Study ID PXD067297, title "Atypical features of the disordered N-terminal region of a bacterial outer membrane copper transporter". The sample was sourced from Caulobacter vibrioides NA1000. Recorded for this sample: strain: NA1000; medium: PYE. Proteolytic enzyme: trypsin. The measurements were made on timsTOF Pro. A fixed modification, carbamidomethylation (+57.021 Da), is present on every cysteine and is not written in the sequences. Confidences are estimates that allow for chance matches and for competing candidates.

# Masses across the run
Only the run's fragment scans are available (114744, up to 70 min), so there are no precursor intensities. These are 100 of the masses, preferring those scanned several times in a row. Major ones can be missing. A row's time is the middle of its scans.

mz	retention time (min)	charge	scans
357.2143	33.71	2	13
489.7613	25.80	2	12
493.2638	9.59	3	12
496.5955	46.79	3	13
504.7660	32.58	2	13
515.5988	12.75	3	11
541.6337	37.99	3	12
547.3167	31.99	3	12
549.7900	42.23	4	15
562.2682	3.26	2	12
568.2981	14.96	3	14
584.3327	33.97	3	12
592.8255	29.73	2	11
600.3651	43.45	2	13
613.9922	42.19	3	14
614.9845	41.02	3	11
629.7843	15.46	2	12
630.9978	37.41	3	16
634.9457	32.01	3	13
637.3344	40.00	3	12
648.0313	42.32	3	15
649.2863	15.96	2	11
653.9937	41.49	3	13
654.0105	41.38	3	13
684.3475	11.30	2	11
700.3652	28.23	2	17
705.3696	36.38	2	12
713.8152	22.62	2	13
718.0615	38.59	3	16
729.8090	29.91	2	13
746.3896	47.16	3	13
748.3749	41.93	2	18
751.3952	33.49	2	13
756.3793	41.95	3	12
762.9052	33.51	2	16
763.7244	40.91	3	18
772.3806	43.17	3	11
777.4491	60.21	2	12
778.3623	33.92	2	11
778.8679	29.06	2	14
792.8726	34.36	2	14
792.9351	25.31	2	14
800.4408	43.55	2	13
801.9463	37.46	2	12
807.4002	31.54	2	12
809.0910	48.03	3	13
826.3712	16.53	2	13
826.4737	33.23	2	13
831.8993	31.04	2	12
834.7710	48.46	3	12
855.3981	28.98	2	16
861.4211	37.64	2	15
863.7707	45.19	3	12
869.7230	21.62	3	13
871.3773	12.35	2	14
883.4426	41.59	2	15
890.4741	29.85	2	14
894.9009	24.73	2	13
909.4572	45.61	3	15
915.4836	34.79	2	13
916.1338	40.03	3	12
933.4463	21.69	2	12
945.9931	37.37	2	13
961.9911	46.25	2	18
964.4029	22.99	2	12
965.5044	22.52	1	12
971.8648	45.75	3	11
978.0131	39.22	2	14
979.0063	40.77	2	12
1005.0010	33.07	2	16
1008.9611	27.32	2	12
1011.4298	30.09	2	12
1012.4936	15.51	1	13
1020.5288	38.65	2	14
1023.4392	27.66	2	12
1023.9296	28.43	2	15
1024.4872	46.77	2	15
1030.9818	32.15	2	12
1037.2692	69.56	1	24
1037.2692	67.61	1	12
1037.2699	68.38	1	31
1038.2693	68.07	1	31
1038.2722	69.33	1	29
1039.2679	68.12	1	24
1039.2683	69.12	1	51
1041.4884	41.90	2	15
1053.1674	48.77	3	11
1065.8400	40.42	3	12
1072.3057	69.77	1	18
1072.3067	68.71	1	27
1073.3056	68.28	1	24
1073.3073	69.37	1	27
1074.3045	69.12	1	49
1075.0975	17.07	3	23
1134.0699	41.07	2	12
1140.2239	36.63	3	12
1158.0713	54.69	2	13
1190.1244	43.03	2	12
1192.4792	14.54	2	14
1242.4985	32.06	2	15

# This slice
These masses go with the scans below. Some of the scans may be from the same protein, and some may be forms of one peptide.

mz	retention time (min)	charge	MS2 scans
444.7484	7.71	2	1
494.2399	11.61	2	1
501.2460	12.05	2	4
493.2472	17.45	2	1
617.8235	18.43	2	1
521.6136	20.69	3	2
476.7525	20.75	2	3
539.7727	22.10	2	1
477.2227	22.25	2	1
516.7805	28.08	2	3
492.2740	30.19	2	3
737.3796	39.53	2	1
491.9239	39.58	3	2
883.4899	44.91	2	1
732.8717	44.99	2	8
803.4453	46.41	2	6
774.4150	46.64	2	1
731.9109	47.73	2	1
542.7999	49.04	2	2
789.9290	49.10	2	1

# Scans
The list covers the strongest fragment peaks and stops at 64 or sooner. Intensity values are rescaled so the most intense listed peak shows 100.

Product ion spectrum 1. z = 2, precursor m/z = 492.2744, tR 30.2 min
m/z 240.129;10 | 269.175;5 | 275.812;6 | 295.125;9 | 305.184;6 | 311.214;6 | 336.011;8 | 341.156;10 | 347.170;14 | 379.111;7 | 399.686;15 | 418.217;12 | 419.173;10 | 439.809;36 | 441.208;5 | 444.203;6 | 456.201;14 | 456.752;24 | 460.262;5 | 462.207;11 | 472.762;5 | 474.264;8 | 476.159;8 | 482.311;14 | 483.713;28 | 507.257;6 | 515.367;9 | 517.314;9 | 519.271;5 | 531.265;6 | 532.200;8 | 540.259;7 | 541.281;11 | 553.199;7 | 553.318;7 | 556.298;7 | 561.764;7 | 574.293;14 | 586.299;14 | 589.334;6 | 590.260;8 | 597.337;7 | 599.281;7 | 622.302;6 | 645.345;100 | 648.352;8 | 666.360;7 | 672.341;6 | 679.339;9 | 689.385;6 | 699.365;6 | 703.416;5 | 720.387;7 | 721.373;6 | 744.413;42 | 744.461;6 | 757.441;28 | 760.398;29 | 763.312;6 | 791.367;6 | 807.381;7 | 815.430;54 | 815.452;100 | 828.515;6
Annotation:
y3 460.262
y5 645.345
y6 744.413
y7 815.452
y8(2+) 456.752
y4-H2O 556.298
b6-NH3 507.257
Best match: APAVANWVR
Probability: 0.99
From: Oligoendopeptidase F (CCNA_03422, A0A0H3CEW3)

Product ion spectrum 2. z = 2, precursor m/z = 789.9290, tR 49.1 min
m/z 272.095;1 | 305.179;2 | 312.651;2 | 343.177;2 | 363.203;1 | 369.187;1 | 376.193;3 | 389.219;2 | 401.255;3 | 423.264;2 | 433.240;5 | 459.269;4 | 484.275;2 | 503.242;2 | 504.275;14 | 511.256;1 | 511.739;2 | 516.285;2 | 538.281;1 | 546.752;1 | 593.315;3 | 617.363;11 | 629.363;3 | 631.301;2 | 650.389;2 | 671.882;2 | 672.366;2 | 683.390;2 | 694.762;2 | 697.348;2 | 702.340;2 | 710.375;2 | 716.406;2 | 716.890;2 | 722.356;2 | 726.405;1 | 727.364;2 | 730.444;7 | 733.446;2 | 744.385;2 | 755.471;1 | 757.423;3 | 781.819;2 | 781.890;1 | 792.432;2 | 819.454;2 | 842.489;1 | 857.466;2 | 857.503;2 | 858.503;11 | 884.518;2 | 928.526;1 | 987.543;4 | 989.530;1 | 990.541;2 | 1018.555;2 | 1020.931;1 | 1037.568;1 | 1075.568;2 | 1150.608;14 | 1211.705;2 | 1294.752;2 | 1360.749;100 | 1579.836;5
Annotation:
y3 305.179
y5 433.240
y6 504.275
y7 617.363
y8 730.444
y9 858.503
y10 987.543
y11 1150.608
y13 1360.749
y14(2+) 716.406
b9 1075.568
y13-H2O(2+) 671.882
y13-NH3(2+) 672.366
internal EQLL 484.275
Best match: FAPLYEQLLAAGGTK
Probability: 0.99
From: Oligoendopeptidase F (CCNA_03422, A0A0H3CEW3)

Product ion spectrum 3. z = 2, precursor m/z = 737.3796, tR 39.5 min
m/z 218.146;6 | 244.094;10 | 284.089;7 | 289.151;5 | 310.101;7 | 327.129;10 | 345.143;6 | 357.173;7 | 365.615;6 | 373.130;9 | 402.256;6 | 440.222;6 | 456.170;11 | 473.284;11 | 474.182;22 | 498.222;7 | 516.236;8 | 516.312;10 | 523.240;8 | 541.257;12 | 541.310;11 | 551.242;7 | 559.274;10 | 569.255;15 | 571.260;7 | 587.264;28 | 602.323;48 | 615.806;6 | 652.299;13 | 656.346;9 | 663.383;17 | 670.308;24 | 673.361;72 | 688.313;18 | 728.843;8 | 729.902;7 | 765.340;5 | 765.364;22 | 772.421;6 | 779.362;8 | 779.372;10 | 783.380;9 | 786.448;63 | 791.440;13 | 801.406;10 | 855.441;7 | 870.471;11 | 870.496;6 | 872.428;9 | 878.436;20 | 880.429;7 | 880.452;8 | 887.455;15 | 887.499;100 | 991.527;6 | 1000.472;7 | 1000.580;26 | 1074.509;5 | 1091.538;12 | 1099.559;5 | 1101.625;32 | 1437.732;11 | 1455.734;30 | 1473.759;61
Annotation:
y4 473.284
y5 602.323
y6 673.361
y7 786.448
y8 887.499
y9 1000.580
y10 1101.625
b3 244.094
b4 373.130
b5 474.182
b6 587.264
b7 688.313
b8 801.406
b9 872.428
y6-NH3 656.346
y8-NH3 870.471
b5-H2O 456.170
b6-H2O 569.255
b7-H2O 670.308
b8-H2O 783.380
a4 345.143
a6 559.274
precursor 1473.759
Best match: AGDETLTLAEALNR
Probability: 0.99
From: Oligoendopeptidase F (CCNA_03422, A0A0H3CEW3)
Likely also present: LGEHNIDVLEGNEQFINAAK (3+), giving y5 516.312, y6 663.383, b7 779.362, y7 791.440, b8 878.436

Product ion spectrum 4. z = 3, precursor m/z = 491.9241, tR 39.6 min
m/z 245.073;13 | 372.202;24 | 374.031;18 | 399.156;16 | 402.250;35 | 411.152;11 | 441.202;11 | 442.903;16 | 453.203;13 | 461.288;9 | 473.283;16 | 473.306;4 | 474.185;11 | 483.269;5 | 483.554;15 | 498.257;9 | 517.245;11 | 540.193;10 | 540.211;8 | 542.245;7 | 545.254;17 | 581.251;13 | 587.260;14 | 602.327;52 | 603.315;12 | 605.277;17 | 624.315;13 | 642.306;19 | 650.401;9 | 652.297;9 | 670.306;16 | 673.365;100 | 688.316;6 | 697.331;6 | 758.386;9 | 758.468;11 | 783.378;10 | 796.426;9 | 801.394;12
The same neutral mass as scan 3, at another charge and at about the same time. Shared peaks include scan 3's b5, b7, b8, y4, y5 and y6.
Annotation:
y3 402.250
y4 473.283
y5 602.327
y6 673.365
b5 474.185
b7 688.316
b8 801.394
b7-H2O 670.306
Best match: AGDETLTLAEALNR
Probability: 0.99
From: Oligoendopeptidase F (CCNA_03422, A0A0H3CEW3)

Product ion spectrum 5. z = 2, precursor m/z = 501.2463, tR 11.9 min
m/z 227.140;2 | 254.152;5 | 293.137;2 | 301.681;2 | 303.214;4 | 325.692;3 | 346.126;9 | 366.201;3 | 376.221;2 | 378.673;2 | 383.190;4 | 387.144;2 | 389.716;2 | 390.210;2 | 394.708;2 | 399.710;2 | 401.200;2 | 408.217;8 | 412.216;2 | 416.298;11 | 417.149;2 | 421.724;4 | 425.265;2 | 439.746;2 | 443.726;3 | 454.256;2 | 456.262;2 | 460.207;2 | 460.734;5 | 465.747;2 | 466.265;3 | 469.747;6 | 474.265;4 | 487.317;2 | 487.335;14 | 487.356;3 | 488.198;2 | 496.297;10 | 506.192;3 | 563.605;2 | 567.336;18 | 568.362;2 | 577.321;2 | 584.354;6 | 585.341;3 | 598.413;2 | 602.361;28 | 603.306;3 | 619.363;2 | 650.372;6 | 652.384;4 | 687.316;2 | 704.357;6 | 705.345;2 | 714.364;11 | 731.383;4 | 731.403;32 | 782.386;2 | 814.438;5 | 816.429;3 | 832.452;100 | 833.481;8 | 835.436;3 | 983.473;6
Annotation:
y3 425.265
y4 496.297
y5 567.336
y6 714.364
y7(2+) 408.217
y8(2+) 443.726
b5 506.192
y6-CH4SO 650.372
b4-H2O 417.149
Best match: DATM[Oxidation]AALHR
Probability: 0.90
From: Phosphonates import ATP-binding protein PhnC (phnC, Q9AB70)
Likely also present: AVTEDAIRK (2+), giving y2 303.214, b4 401.200, y3 416.298, y4 487.335, y5 602.361, y6 731.403, y7 832.452

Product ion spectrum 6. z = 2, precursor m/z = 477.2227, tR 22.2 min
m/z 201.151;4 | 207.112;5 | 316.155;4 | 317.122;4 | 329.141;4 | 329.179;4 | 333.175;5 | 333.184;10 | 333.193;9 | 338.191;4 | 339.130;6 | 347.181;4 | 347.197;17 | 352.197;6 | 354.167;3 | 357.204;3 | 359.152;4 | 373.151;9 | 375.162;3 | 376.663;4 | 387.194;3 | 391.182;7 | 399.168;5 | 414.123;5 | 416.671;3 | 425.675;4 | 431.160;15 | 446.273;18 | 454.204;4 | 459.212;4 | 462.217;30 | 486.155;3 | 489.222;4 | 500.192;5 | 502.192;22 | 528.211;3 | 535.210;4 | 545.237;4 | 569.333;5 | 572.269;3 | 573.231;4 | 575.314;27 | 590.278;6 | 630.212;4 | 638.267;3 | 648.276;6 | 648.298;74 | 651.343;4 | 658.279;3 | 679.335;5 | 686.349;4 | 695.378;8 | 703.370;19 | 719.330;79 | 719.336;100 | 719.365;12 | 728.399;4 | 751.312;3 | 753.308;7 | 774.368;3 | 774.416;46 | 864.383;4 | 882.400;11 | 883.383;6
Annotation:
y3 347.197
y4 462.217
y5 648.298
y6 719.336
y7 882.400
y3-H2O 329.179
y7-H2O 864.383
a2 207.112
internal AWD 373.151
internal WDE 431.160
internal AWDE 502.192
Best match: AYAWDEAK
Probability: 0.99
From: Oligoendopeptidase F (CCNA_03422, A0A0H3CEW3)

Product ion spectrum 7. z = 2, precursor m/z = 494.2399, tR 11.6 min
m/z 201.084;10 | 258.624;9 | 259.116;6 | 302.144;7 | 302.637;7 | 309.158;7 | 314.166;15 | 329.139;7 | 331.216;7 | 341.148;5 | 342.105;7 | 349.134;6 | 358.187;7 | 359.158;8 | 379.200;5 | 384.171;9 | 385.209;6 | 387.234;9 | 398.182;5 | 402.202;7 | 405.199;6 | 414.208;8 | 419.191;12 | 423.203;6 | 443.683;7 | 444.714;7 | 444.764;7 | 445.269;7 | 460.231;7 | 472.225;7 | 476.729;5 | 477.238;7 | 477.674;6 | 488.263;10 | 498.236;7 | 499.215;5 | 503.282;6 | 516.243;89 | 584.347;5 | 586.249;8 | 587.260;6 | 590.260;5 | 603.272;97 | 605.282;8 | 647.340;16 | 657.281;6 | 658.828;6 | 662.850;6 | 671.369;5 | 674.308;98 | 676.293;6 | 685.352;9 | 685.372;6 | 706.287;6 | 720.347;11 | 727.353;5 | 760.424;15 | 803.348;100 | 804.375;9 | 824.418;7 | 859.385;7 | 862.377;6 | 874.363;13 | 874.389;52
Annotation:
y3 419.191
y4 516.243
y4(2+) 258.624
y5 603.272
y5(2+) 302.144
y6 674.308
y7 803.348
y8 874.389
b3 314.166
b4 385.209
y4-H2O 498.236
y4-NH3 499.215
y5-NH3 586.249
y6-NH3 657.281
internal AEAS 359.158
Best match: LAEASPEDR
Probability: 0.99
From: Oligoendopeptidase F (CCNA_03422, A0A0H3CEW3)

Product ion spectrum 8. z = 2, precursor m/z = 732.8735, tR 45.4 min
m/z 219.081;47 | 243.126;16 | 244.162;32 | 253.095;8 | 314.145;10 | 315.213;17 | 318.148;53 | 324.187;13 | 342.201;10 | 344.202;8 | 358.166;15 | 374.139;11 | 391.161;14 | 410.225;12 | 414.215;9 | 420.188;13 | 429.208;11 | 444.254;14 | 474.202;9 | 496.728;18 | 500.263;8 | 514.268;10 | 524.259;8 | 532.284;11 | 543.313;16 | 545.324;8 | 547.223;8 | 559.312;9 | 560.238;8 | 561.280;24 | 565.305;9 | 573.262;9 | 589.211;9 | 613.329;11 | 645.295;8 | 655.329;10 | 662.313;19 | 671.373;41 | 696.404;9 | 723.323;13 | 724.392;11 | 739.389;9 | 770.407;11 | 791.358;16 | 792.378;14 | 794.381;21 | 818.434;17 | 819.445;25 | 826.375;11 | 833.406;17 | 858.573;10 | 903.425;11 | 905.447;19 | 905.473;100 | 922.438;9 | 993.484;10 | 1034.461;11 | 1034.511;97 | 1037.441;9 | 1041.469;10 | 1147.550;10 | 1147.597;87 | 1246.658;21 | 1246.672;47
Annotation:
y2 244.162
y5 543.313
y6 671.373
y7 818.434
y8 905.473
y9 1034.511
y10 1147.597
y11 1246.672
b2 219.081
b3 318.148
b7 794.381
b8 922.438
b9 1037.441
y10-H2O(2+) 565.305
internal VLE 342.201
internal MVL 344.202
internal FQD 391.161
Best match: SMVLESFQDLAPK
Probability: 0.99
From: Oligoendopeptidase F (CCNA_03422, A0A0H3CEW3)

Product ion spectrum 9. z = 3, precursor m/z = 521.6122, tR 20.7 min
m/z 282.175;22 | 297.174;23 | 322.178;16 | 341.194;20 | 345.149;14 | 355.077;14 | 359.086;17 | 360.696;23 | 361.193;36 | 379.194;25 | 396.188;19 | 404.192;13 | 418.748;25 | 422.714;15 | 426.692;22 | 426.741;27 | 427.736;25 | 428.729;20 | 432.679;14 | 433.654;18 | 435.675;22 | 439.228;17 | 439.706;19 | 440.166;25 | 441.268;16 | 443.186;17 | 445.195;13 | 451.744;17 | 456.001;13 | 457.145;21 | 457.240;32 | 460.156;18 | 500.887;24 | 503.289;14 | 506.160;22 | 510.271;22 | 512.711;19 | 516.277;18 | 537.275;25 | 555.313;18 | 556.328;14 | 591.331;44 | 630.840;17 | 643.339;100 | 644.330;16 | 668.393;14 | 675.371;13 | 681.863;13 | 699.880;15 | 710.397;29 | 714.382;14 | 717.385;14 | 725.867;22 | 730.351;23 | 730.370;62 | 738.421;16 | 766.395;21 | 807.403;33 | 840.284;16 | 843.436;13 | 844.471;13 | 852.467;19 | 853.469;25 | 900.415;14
Annotation:
y5 643.339
y5(2+) 322.178
y6 730.370
y11(2+) 681.863
b5 591.331
b6(2+) 360.696
b8-H2O(2+) 451.744
Best match: LSRPHELSPELER
Probability: 0.90
From: Oligoendopeptidase F (CCNA_03422, A0A0H3CEW3)

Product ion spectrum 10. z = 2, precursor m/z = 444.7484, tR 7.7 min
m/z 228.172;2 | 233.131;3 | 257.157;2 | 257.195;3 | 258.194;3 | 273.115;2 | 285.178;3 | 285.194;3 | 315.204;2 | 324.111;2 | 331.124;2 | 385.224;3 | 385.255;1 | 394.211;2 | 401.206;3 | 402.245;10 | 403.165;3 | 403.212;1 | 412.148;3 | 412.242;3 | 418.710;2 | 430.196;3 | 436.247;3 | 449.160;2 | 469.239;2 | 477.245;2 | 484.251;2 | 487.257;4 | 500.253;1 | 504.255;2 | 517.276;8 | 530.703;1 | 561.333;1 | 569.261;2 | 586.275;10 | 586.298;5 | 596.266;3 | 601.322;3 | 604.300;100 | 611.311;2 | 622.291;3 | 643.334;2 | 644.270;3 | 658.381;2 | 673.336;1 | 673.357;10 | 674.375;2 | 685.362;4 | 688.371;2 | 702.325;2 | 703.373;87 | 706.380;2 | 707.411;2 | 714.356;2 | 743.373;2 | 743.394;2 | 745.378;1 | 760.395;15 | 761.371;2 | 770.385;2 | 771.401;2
Annotation:
y3 402.245
y4 517.276
y5 604.300
y6 703.373
b3 285.194
b5 487.257
y2-NH3 257.157
y3-NH3 385.224
y4-NH3 500.253
y5-H2O 586.298
y6-H2O 685.362
b5-H2O 469.239
a3 257.195
internal KV 228.172
internal KVS 315.204
internal SDQ 331.124
internal VSDQ 430.196
Best match: GKVSDQVR
Probability: 0.99
From: Phosphonates import ATP-binding protein PhnC (phnC, Q9AB70)

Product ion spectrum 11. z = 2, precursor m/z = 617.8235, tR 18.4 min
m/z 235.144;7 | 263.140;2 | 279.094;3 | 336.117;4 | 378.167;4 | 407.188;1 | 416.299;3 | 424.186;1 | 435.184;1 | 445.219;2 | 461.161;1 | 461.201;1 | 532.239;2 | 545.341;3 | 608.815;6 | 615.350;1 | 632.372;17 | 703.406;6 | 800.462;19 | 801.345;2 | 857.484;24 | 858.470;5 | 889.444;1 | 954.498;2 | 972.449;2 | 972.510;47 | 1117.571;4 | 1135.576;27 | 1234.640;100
Annotation:
y3 416.299
y4 545.341
y5 632.372
y6 703.406
y7 800.462
y8 857.484
y9 972.510
y10 1135.576
b2 263.140
b3 378.167
b4 435.184
b5 532.239
y5-NH3 615.350
y9-H2O 954.498
y10-H2O 1117.571
b8-H2O 801.345
a2 235.144
precursor-H2O(2+) 608.815
precursor 1234.640
internal YDG 336.117
Best match: VYDGPASELKR
Probability: 0.99
From: Phosphonates import ATP-binding protein PhnC (phnC, Q9AB70)

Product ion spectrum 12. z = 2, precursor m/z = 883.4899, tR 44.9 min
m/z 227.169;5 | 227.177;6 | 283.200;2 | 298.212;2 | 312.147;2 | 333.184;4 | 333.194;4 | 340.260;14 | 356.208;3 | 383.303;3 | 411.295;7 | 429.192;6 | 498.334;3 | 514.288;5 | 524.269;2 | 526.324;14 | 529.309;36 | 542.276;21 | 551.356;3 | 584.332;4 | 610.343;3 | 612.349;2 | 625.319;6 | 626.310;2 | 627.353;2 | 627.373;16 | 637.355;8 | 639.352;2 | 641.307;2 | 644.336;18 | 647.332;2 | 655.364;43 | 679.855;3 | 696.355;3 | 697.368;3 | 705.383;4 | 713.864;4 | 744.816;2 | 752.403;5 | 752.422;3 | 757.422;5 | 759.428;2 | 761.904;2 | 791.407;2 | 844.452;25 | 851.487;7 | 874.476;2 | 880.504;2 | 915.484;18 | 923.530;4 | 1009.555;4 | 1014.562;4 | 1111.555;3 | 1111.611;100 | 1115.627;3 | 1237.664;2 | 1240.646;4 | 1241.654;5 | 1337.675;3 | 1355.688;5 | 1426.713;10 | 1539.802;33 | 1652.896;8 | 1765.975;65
Annotation:
y3 333.184
y5 529.309
y6 644.336
y7 757.422
y8 844.452
y9 915.484
y10 1014.562
y11 1111.611
y12 1240.646
y13 1355.688
y14 1426.713
y14(2+) 713.864
y15 1539.802
y16 1652.896
b2 227.177
b3 340.260
b4 411.295
b5 526.324
b6 655.364
b7 752.422
b8 851.487
b10 1009.555
b12 1237.664
y13-H2O 1337.675
y15-NH3(2+) 761.904
b6-H2O 637.355
a4 383.303
a6 627.373
precursor-H2O(2+) 874.476
precursor 1765.975
internal ILA 298.212
y12 13C 1241.654
Best match: IILADEPVASLDPVSAR
Probability: 0.99
From: Phosphonates import ATP-binding protein PhnC (phnC, Q9AB70)

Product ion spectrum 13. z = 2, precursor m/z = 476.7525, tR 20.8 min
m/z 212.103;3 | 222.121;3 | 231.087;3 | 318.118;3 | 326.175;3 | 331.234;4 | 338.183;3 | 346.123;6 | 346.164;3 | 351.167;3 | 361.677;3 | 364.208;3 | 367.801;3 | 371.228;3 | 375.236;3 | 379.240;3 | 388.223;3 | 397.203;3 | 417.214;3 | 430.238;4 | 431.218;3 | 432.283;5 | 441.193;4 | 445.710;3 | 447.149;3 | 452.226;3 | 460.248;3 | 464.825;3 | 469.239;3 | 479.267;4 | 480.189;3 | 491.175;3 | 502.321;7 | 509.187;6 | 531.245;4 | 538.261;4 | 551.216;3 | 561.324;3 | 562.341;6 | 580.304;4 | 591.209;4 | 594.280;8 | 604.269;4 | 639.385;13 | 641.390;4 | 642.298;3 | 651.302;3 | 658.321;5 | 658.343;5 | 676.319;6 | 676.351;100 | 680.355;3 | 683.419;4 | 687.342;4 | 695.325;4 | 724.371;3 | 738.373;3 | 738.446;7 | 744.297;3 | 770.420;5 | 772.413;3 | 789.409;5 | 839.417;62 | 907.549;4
Annotation:
y3 331.234
y4 432.283
y5 561.324
y6 676.351
y7 839.417
y6-H2O 658.343
b5-H2O 604.269
internal DET 346.123
internal YDET 509.187
Best match: LYDETLAK
Probability: 0.99
From: Oligoendopeptidase F (CCNA_03422, A0A0H3CEW3)

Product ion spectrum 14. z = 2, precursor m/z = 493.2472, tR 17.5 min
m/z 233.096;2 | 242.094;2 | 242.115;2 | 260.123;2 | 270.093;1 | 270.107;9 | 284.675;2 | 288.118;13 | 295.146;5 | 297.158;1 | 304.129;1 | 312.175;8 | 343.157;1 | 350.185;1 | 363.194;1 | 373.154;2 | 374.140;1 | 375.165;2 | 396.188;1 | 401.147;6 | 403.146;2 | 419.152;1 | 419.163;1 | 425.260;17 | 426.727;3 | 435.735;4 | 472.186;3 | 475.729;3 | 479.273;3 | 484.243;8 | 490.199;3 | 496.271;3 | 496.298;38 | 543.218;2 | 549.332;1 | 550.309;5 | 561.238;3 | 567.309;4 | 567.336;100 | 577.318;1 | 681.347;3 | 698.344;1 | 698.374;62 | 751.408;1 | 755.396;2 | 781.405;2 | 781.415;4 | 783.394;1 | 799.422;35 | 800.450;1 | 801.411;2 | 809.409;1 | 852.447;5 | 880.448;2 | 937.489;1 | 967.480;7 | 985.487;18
Relative to scan 5, this peptide measures about 16.00 Da lighter. Shared peaks include that scan's y3, y4 and y5. Moved by the same mass, divided by the ion's charge: scan 5's b5 to 490.199, y6 to 698.374, y8(2+) to 435.735.
Annotation:
y2 312.175
y3 425.260
y4 496.298
y5 567.336
y6 698.374
y7 799.422
y8(2+) 435.735
b3 288.118
b4 419.163
b5 490.199
b6 561.238
y2-NH3 295.146
y4-NH3 479.273
y5-NH3 550.309
y6-NH3 681.347
y7-H2O 781.415
y8-H2O 852.447
y8-H2O(2+) 426.727
b3-H2O 270.107
b4-H2O 401.147
b5-H2O 472.186
b6-H2O 543.218
a3 260.123
precursor-H2O(2+) 484.243
precursor 985.487
internal TM 233.096
Best match: DATMAALHR
Probability: 0.99
From: Phosphonates import ATP-binding protein PhnC (phnC, Q9AB70)

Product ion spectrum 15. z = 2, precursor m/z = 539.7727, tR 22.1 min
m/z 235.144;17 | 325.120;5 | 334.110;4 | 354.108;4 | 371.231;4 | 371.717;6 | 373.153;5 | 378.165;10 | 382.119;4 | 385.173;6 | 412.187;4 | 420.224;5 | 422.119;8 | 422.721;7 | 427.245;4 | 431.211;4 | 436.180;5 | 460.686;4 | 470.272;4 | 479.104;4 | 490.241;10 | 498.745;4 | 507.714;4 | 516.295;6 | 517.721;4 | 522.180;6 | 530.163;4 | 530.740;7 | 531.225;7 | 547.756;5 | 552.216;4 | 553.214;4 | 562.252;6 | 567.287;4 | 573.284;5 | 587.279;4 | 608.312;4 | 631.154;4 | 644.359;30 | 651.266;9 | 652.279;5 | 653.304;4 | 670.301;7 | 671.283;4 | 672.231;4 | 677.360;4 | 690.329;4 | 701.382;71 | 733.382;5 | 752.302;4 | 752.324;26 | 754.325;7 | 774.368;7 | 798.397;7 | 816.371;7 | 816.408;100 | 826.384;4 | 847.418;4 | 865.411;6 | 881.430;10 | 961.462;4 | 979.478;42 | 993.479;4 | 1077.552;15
Relative to scan 11, this peptide measures about 156.10 Da lighter. Shared peaks include scan 11's b3. Moved by the same mass: scan 11's y7 to 644.359 (y6 here), y8 to 701.382 (y7 here), y9 to 816.408 (y8 here), y10 to 979.478 (y9 here).
Annotation:
y6 644.359
y7 701.382
y8 816.408
y9 979.478
y9(2+) 490.241
b3 378.165
y3-H2O 371.231
y8-H2O 798.397
y9-H2O 961.462
a2 235.144
internal PASE 385.173
Best match: VYDGPASELK
Probability: 0.90
From: Phosphonates import ATP-binding protein PhnC (phnC, Q9AB70)

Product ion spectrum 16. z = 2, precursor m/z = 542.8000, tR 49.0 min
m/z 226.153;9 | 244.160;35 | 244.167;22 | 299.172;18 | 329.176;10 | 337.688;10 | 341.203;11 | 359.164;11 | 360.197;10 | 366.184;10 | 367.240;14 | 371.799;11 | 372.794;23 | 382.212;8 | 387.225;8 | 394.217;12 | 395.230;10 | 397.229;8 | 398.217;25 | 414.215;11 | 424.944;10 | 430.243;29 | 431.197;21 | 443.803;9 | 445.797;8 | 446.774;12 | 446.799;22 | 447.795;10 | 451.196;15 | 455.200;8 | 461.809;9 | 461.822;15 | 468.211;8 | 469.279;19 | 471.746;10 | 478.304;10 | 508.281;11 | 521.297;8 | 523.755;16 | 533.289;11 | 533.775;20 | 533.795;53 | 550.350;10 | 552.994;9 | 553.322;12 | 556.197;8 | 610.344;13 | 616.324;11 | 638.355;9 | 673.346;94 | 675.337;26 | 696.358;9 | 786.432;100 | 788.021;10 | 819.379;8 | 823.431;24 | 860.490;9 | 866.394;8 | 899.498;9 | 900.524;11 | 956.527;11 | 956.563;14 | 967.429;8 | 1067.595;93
Annotation:
y2 244.167
y3 430.243
y4 616.324
y5 673.346
y6 786.432
y7 899.498
y8 956.527
b3 299.172
b5 469.279
y2-H2O 226.153
b4-NH3 395.230
b7-H2O 823.431
precursor-H2O(2+) 533.795
Best match: QGLLGWWPK
Probability: 0.99
From: Phosphonates import ATP-binding protein PhnC (phnC, Q9AB70)

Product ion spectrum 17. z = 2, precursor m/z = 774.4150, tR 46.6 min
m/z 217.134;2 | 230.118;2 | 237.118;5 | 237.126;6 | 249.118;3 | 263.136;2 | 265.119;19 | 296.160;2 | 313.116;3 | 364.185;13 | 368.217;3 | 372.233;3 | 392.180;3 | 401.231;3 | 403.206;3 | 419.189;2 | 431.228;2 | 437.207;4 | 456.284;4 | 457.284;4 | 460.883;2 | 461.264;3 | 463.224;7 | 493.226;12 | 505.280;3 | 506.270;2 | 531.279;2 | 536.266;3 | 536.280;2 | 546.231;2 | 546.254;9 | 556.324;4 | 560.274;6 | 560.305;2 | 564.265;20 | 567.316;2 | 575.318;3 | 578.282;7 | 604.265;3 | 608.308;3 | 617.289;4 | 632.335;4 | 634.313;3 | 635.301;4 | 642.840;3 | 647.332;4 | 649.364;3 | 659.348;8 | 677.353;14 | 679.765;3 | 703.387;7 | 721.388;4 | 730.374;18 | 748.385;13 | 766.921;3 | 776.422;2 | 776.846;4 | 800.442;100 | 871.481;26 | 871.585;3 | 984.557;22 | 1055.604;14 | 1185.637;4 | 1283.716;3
Annotation:
y5 556.324
y6 703.387
y7 800.442
y8 871.481
y9 984.557
y10 1055.604
y12 1283.716
b2 265.119
b3 364.185
b4 493.226
b5 564.265
b6 677.353
b7 748.385
b5-H2O 546.254
b6-H2O 659.348
b7-H2O 730.374
a2 237.126
internal YVE 392.180
Best match: TYVEALAPFGLNPR
Probability: 0.99
From: Oligoendopeptidase F (CCNA_03422, A0A0H3CEW3)

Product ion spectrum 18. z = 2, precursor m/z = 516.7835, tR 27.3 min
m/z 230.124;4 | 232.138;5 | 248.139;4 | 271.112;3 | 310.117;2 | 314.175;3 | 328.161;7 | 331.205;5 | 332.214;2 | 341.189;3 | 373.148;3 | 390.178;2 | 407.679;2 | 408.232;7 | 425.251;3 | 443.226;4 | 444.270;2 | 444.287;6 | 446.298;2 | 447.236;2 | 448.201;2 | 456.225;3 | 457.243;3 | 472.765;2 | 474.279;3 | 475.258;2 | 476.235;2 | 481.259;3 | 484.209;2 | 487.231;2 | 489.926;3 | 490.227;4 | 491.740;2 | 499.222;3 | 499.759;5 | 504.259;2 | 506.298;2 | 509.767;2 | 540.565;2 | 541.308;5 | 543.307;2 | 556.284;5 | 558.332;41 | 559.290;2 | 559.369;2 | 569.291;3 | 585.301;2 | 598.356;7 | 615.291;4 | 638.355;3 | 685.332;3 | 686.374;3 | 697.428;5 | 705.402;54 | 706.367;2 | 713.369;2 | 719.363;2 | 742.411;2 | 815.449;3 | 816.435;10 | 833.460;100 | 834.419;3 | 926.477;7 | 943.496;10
Annotation:
y2 232.138
y3 331.205
y4 444.287
y5 558.332
y6 705.402
y7 833.460
y8(2+) 481.259
b3 328.161
y3-NH3 314.175
y5-NH3 541.308
y7-NH3 816.435
b6-NH3 685.332
Best match: AQQFNLVGR
Probability: 0.99
From: Phosphonates import ATP-binding protein PhnC (phnC, Q9AB70)

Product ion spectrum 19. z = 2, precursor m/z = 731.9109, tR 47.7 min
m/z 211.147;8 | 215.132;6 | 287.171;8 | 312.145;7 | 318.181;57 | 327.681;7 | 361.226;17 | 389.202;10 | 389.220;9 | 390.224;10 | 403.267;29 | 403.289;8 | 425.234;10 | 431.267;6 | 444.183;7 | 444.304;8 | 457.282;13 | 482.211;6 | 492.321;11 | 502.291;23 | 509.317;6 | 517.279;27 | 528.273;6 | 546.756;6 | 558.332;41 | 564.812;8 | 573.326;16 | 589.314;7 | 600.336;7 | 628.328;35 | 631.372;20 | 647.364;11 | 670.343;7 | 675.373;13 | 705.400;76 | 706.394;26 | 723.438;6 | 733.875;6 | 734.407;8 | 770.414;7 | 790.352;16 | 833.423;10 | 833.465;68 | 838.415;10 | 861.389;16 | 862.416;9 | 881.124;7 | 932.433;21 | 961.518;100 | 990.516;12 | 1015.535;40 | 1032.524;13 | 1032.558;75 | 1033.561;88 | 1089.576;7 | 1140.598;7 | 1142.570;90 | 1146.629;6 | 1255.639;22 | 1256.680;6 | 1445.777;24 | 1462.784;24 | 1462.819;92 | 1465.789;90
Against scan 18, the neutral mass is about 430.25 Da heavier. The peaks in common include that scan's y5, y6 and y7.
Annotation:
y5 558.332
y6 705.400
y7 833.465
y8 961.518
y9 1032.558
y10(2+) 573.326
y12(2+) 675.373
b3 318.181
b4 431.267
y9-NH3 1015.535
y10-NH3(2+) 564.812
precursor 1462.819
internal GFIA 389.220
y9 13C 1033.561
Best match: IGFIAQQFNLVGR
Probability: 0.99
From: Phosphonates import ATP-binding protein PhnC (phnC, Q9AB70)

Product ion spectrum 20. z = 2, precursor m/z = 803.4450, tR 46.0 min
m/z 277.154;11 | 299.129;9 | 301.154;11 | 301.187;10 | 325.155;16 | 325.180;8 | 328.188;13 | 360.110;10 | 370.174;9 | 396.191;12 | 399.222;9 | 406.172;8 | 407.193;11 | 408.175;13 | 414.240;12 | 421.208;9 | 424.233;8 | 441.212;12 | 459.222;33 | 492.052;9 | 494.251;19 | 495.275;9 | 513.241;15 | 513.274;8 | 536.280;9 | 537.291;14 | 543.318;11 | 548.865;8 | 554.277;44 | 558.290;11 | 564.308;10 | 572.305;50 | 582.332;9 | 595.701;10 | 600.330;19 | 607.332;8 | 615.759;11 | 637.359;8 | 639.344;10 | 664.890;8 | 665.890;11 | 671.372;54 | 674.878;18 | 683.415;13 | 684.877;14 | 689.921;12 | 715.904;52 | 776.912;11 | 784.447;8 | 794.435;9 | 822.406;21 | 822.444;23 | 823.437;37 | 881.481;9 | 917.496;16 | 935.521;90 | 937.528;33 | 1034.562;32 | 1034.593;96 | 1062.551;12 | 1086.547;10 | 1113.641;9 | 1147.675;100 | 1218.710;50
Annotation:
y7 822.444
y8 935.521
y9 1034.593
y10 1147.675
y11 1218.710
b5 459.222
b6 572.305
b7 671.372
b8 784.447
y12-H2O(2+) 664.890
y13-NH3(2+) 715.904
b4-H2O 370.174
b5-H2O 441.212
b9-NH3 881.481
precursor-H2O(2+) 794.435
internal TQA 301.154
Best match: ASTQALVLNTLAFEK
Probability: 0.90
From: Oligoendopeptidase F (CCNA_03422, A0A0H3CEW3)

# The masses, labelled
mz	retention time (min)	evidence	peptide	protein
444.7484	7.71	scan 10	GKVSDQVR	phnC
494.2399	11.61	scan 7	LAEASPEDR	Oligoendopeptidase F (A0A0H3CEW3)
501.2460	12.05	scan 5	DATM[Oxidation]AALHR	phnC
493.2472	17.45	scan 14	DATMAALHR	phnC
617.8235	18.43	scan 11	VYDGPASELKR	phnC
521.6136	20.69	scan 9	LSRPHELSPELER	Oligoendopeptidase F (A0A0H3CEW3)
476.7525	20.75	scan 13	LYDETLAK	Oligoendopeptidase F (A0A0H3CEW3)
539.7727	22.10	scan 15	VYDGPASELK	phnC
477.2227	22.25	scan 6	AYAWDEAK	Oligoendopeptidase F (A0A0H3CEW3)
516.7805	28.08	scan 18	AQQFNLVGR	phnC
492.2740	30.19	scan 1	APAVANWVR	Oligoendopeptidase F (A0A0H3CEW3)
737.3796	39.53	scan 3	AGDETLTLAEALNR	Oligoendopeptidase F (A0A0H3CEW3)
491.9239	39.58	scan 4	AGDETLTLAEALNR	Oligoendopeptidase F (A0A0H3CEW3)
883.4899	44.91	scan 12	IILADEPVASLDPVSAR	phnC
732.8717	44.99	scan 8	SMVLESFQDLAPK	Oligoendopeptidase F (A0A0H3CEW3)
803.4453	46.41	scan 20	ASTQALVLNTLAFEK	Oligoendopeptidase F (A0A0H3CEW3)
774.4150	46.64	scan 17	TYVEALAPFGLNPR	Oligoendopeptidase F (A0A0H3CEW3)
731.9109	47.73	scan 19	IGFIAQQFNLVGR	phnC
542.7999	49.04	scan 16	QGLLGWWPK	phnC
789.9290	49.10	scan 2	FAPLYEQLLAAGGTK	Oligoendopeptidase F (A0A0H3CEW3)

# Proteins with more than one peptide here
- Scans 1, 2, 3, 4, 6, 7, 8, 9, 13, 17 and 20: 10 peptides of Oligoendopeptidase F (CCNA_03422, A0A0H3CEW3). These scans cover residues 151-163, 169-185, 190-203, 227-241, 315-335, 432-440 and 545-573 of its 596 residues.
- Scans 5, 10, 11, 12, 14, 15, 16, 18 and 19: 8 peptides of Phosphonates import ATP-binding protein PhnC (phnC, Q9AB70). These scans cover residues 76-83, 89-101, 120-128, 132-140, 174-190 and 233-243 of its 264 residues.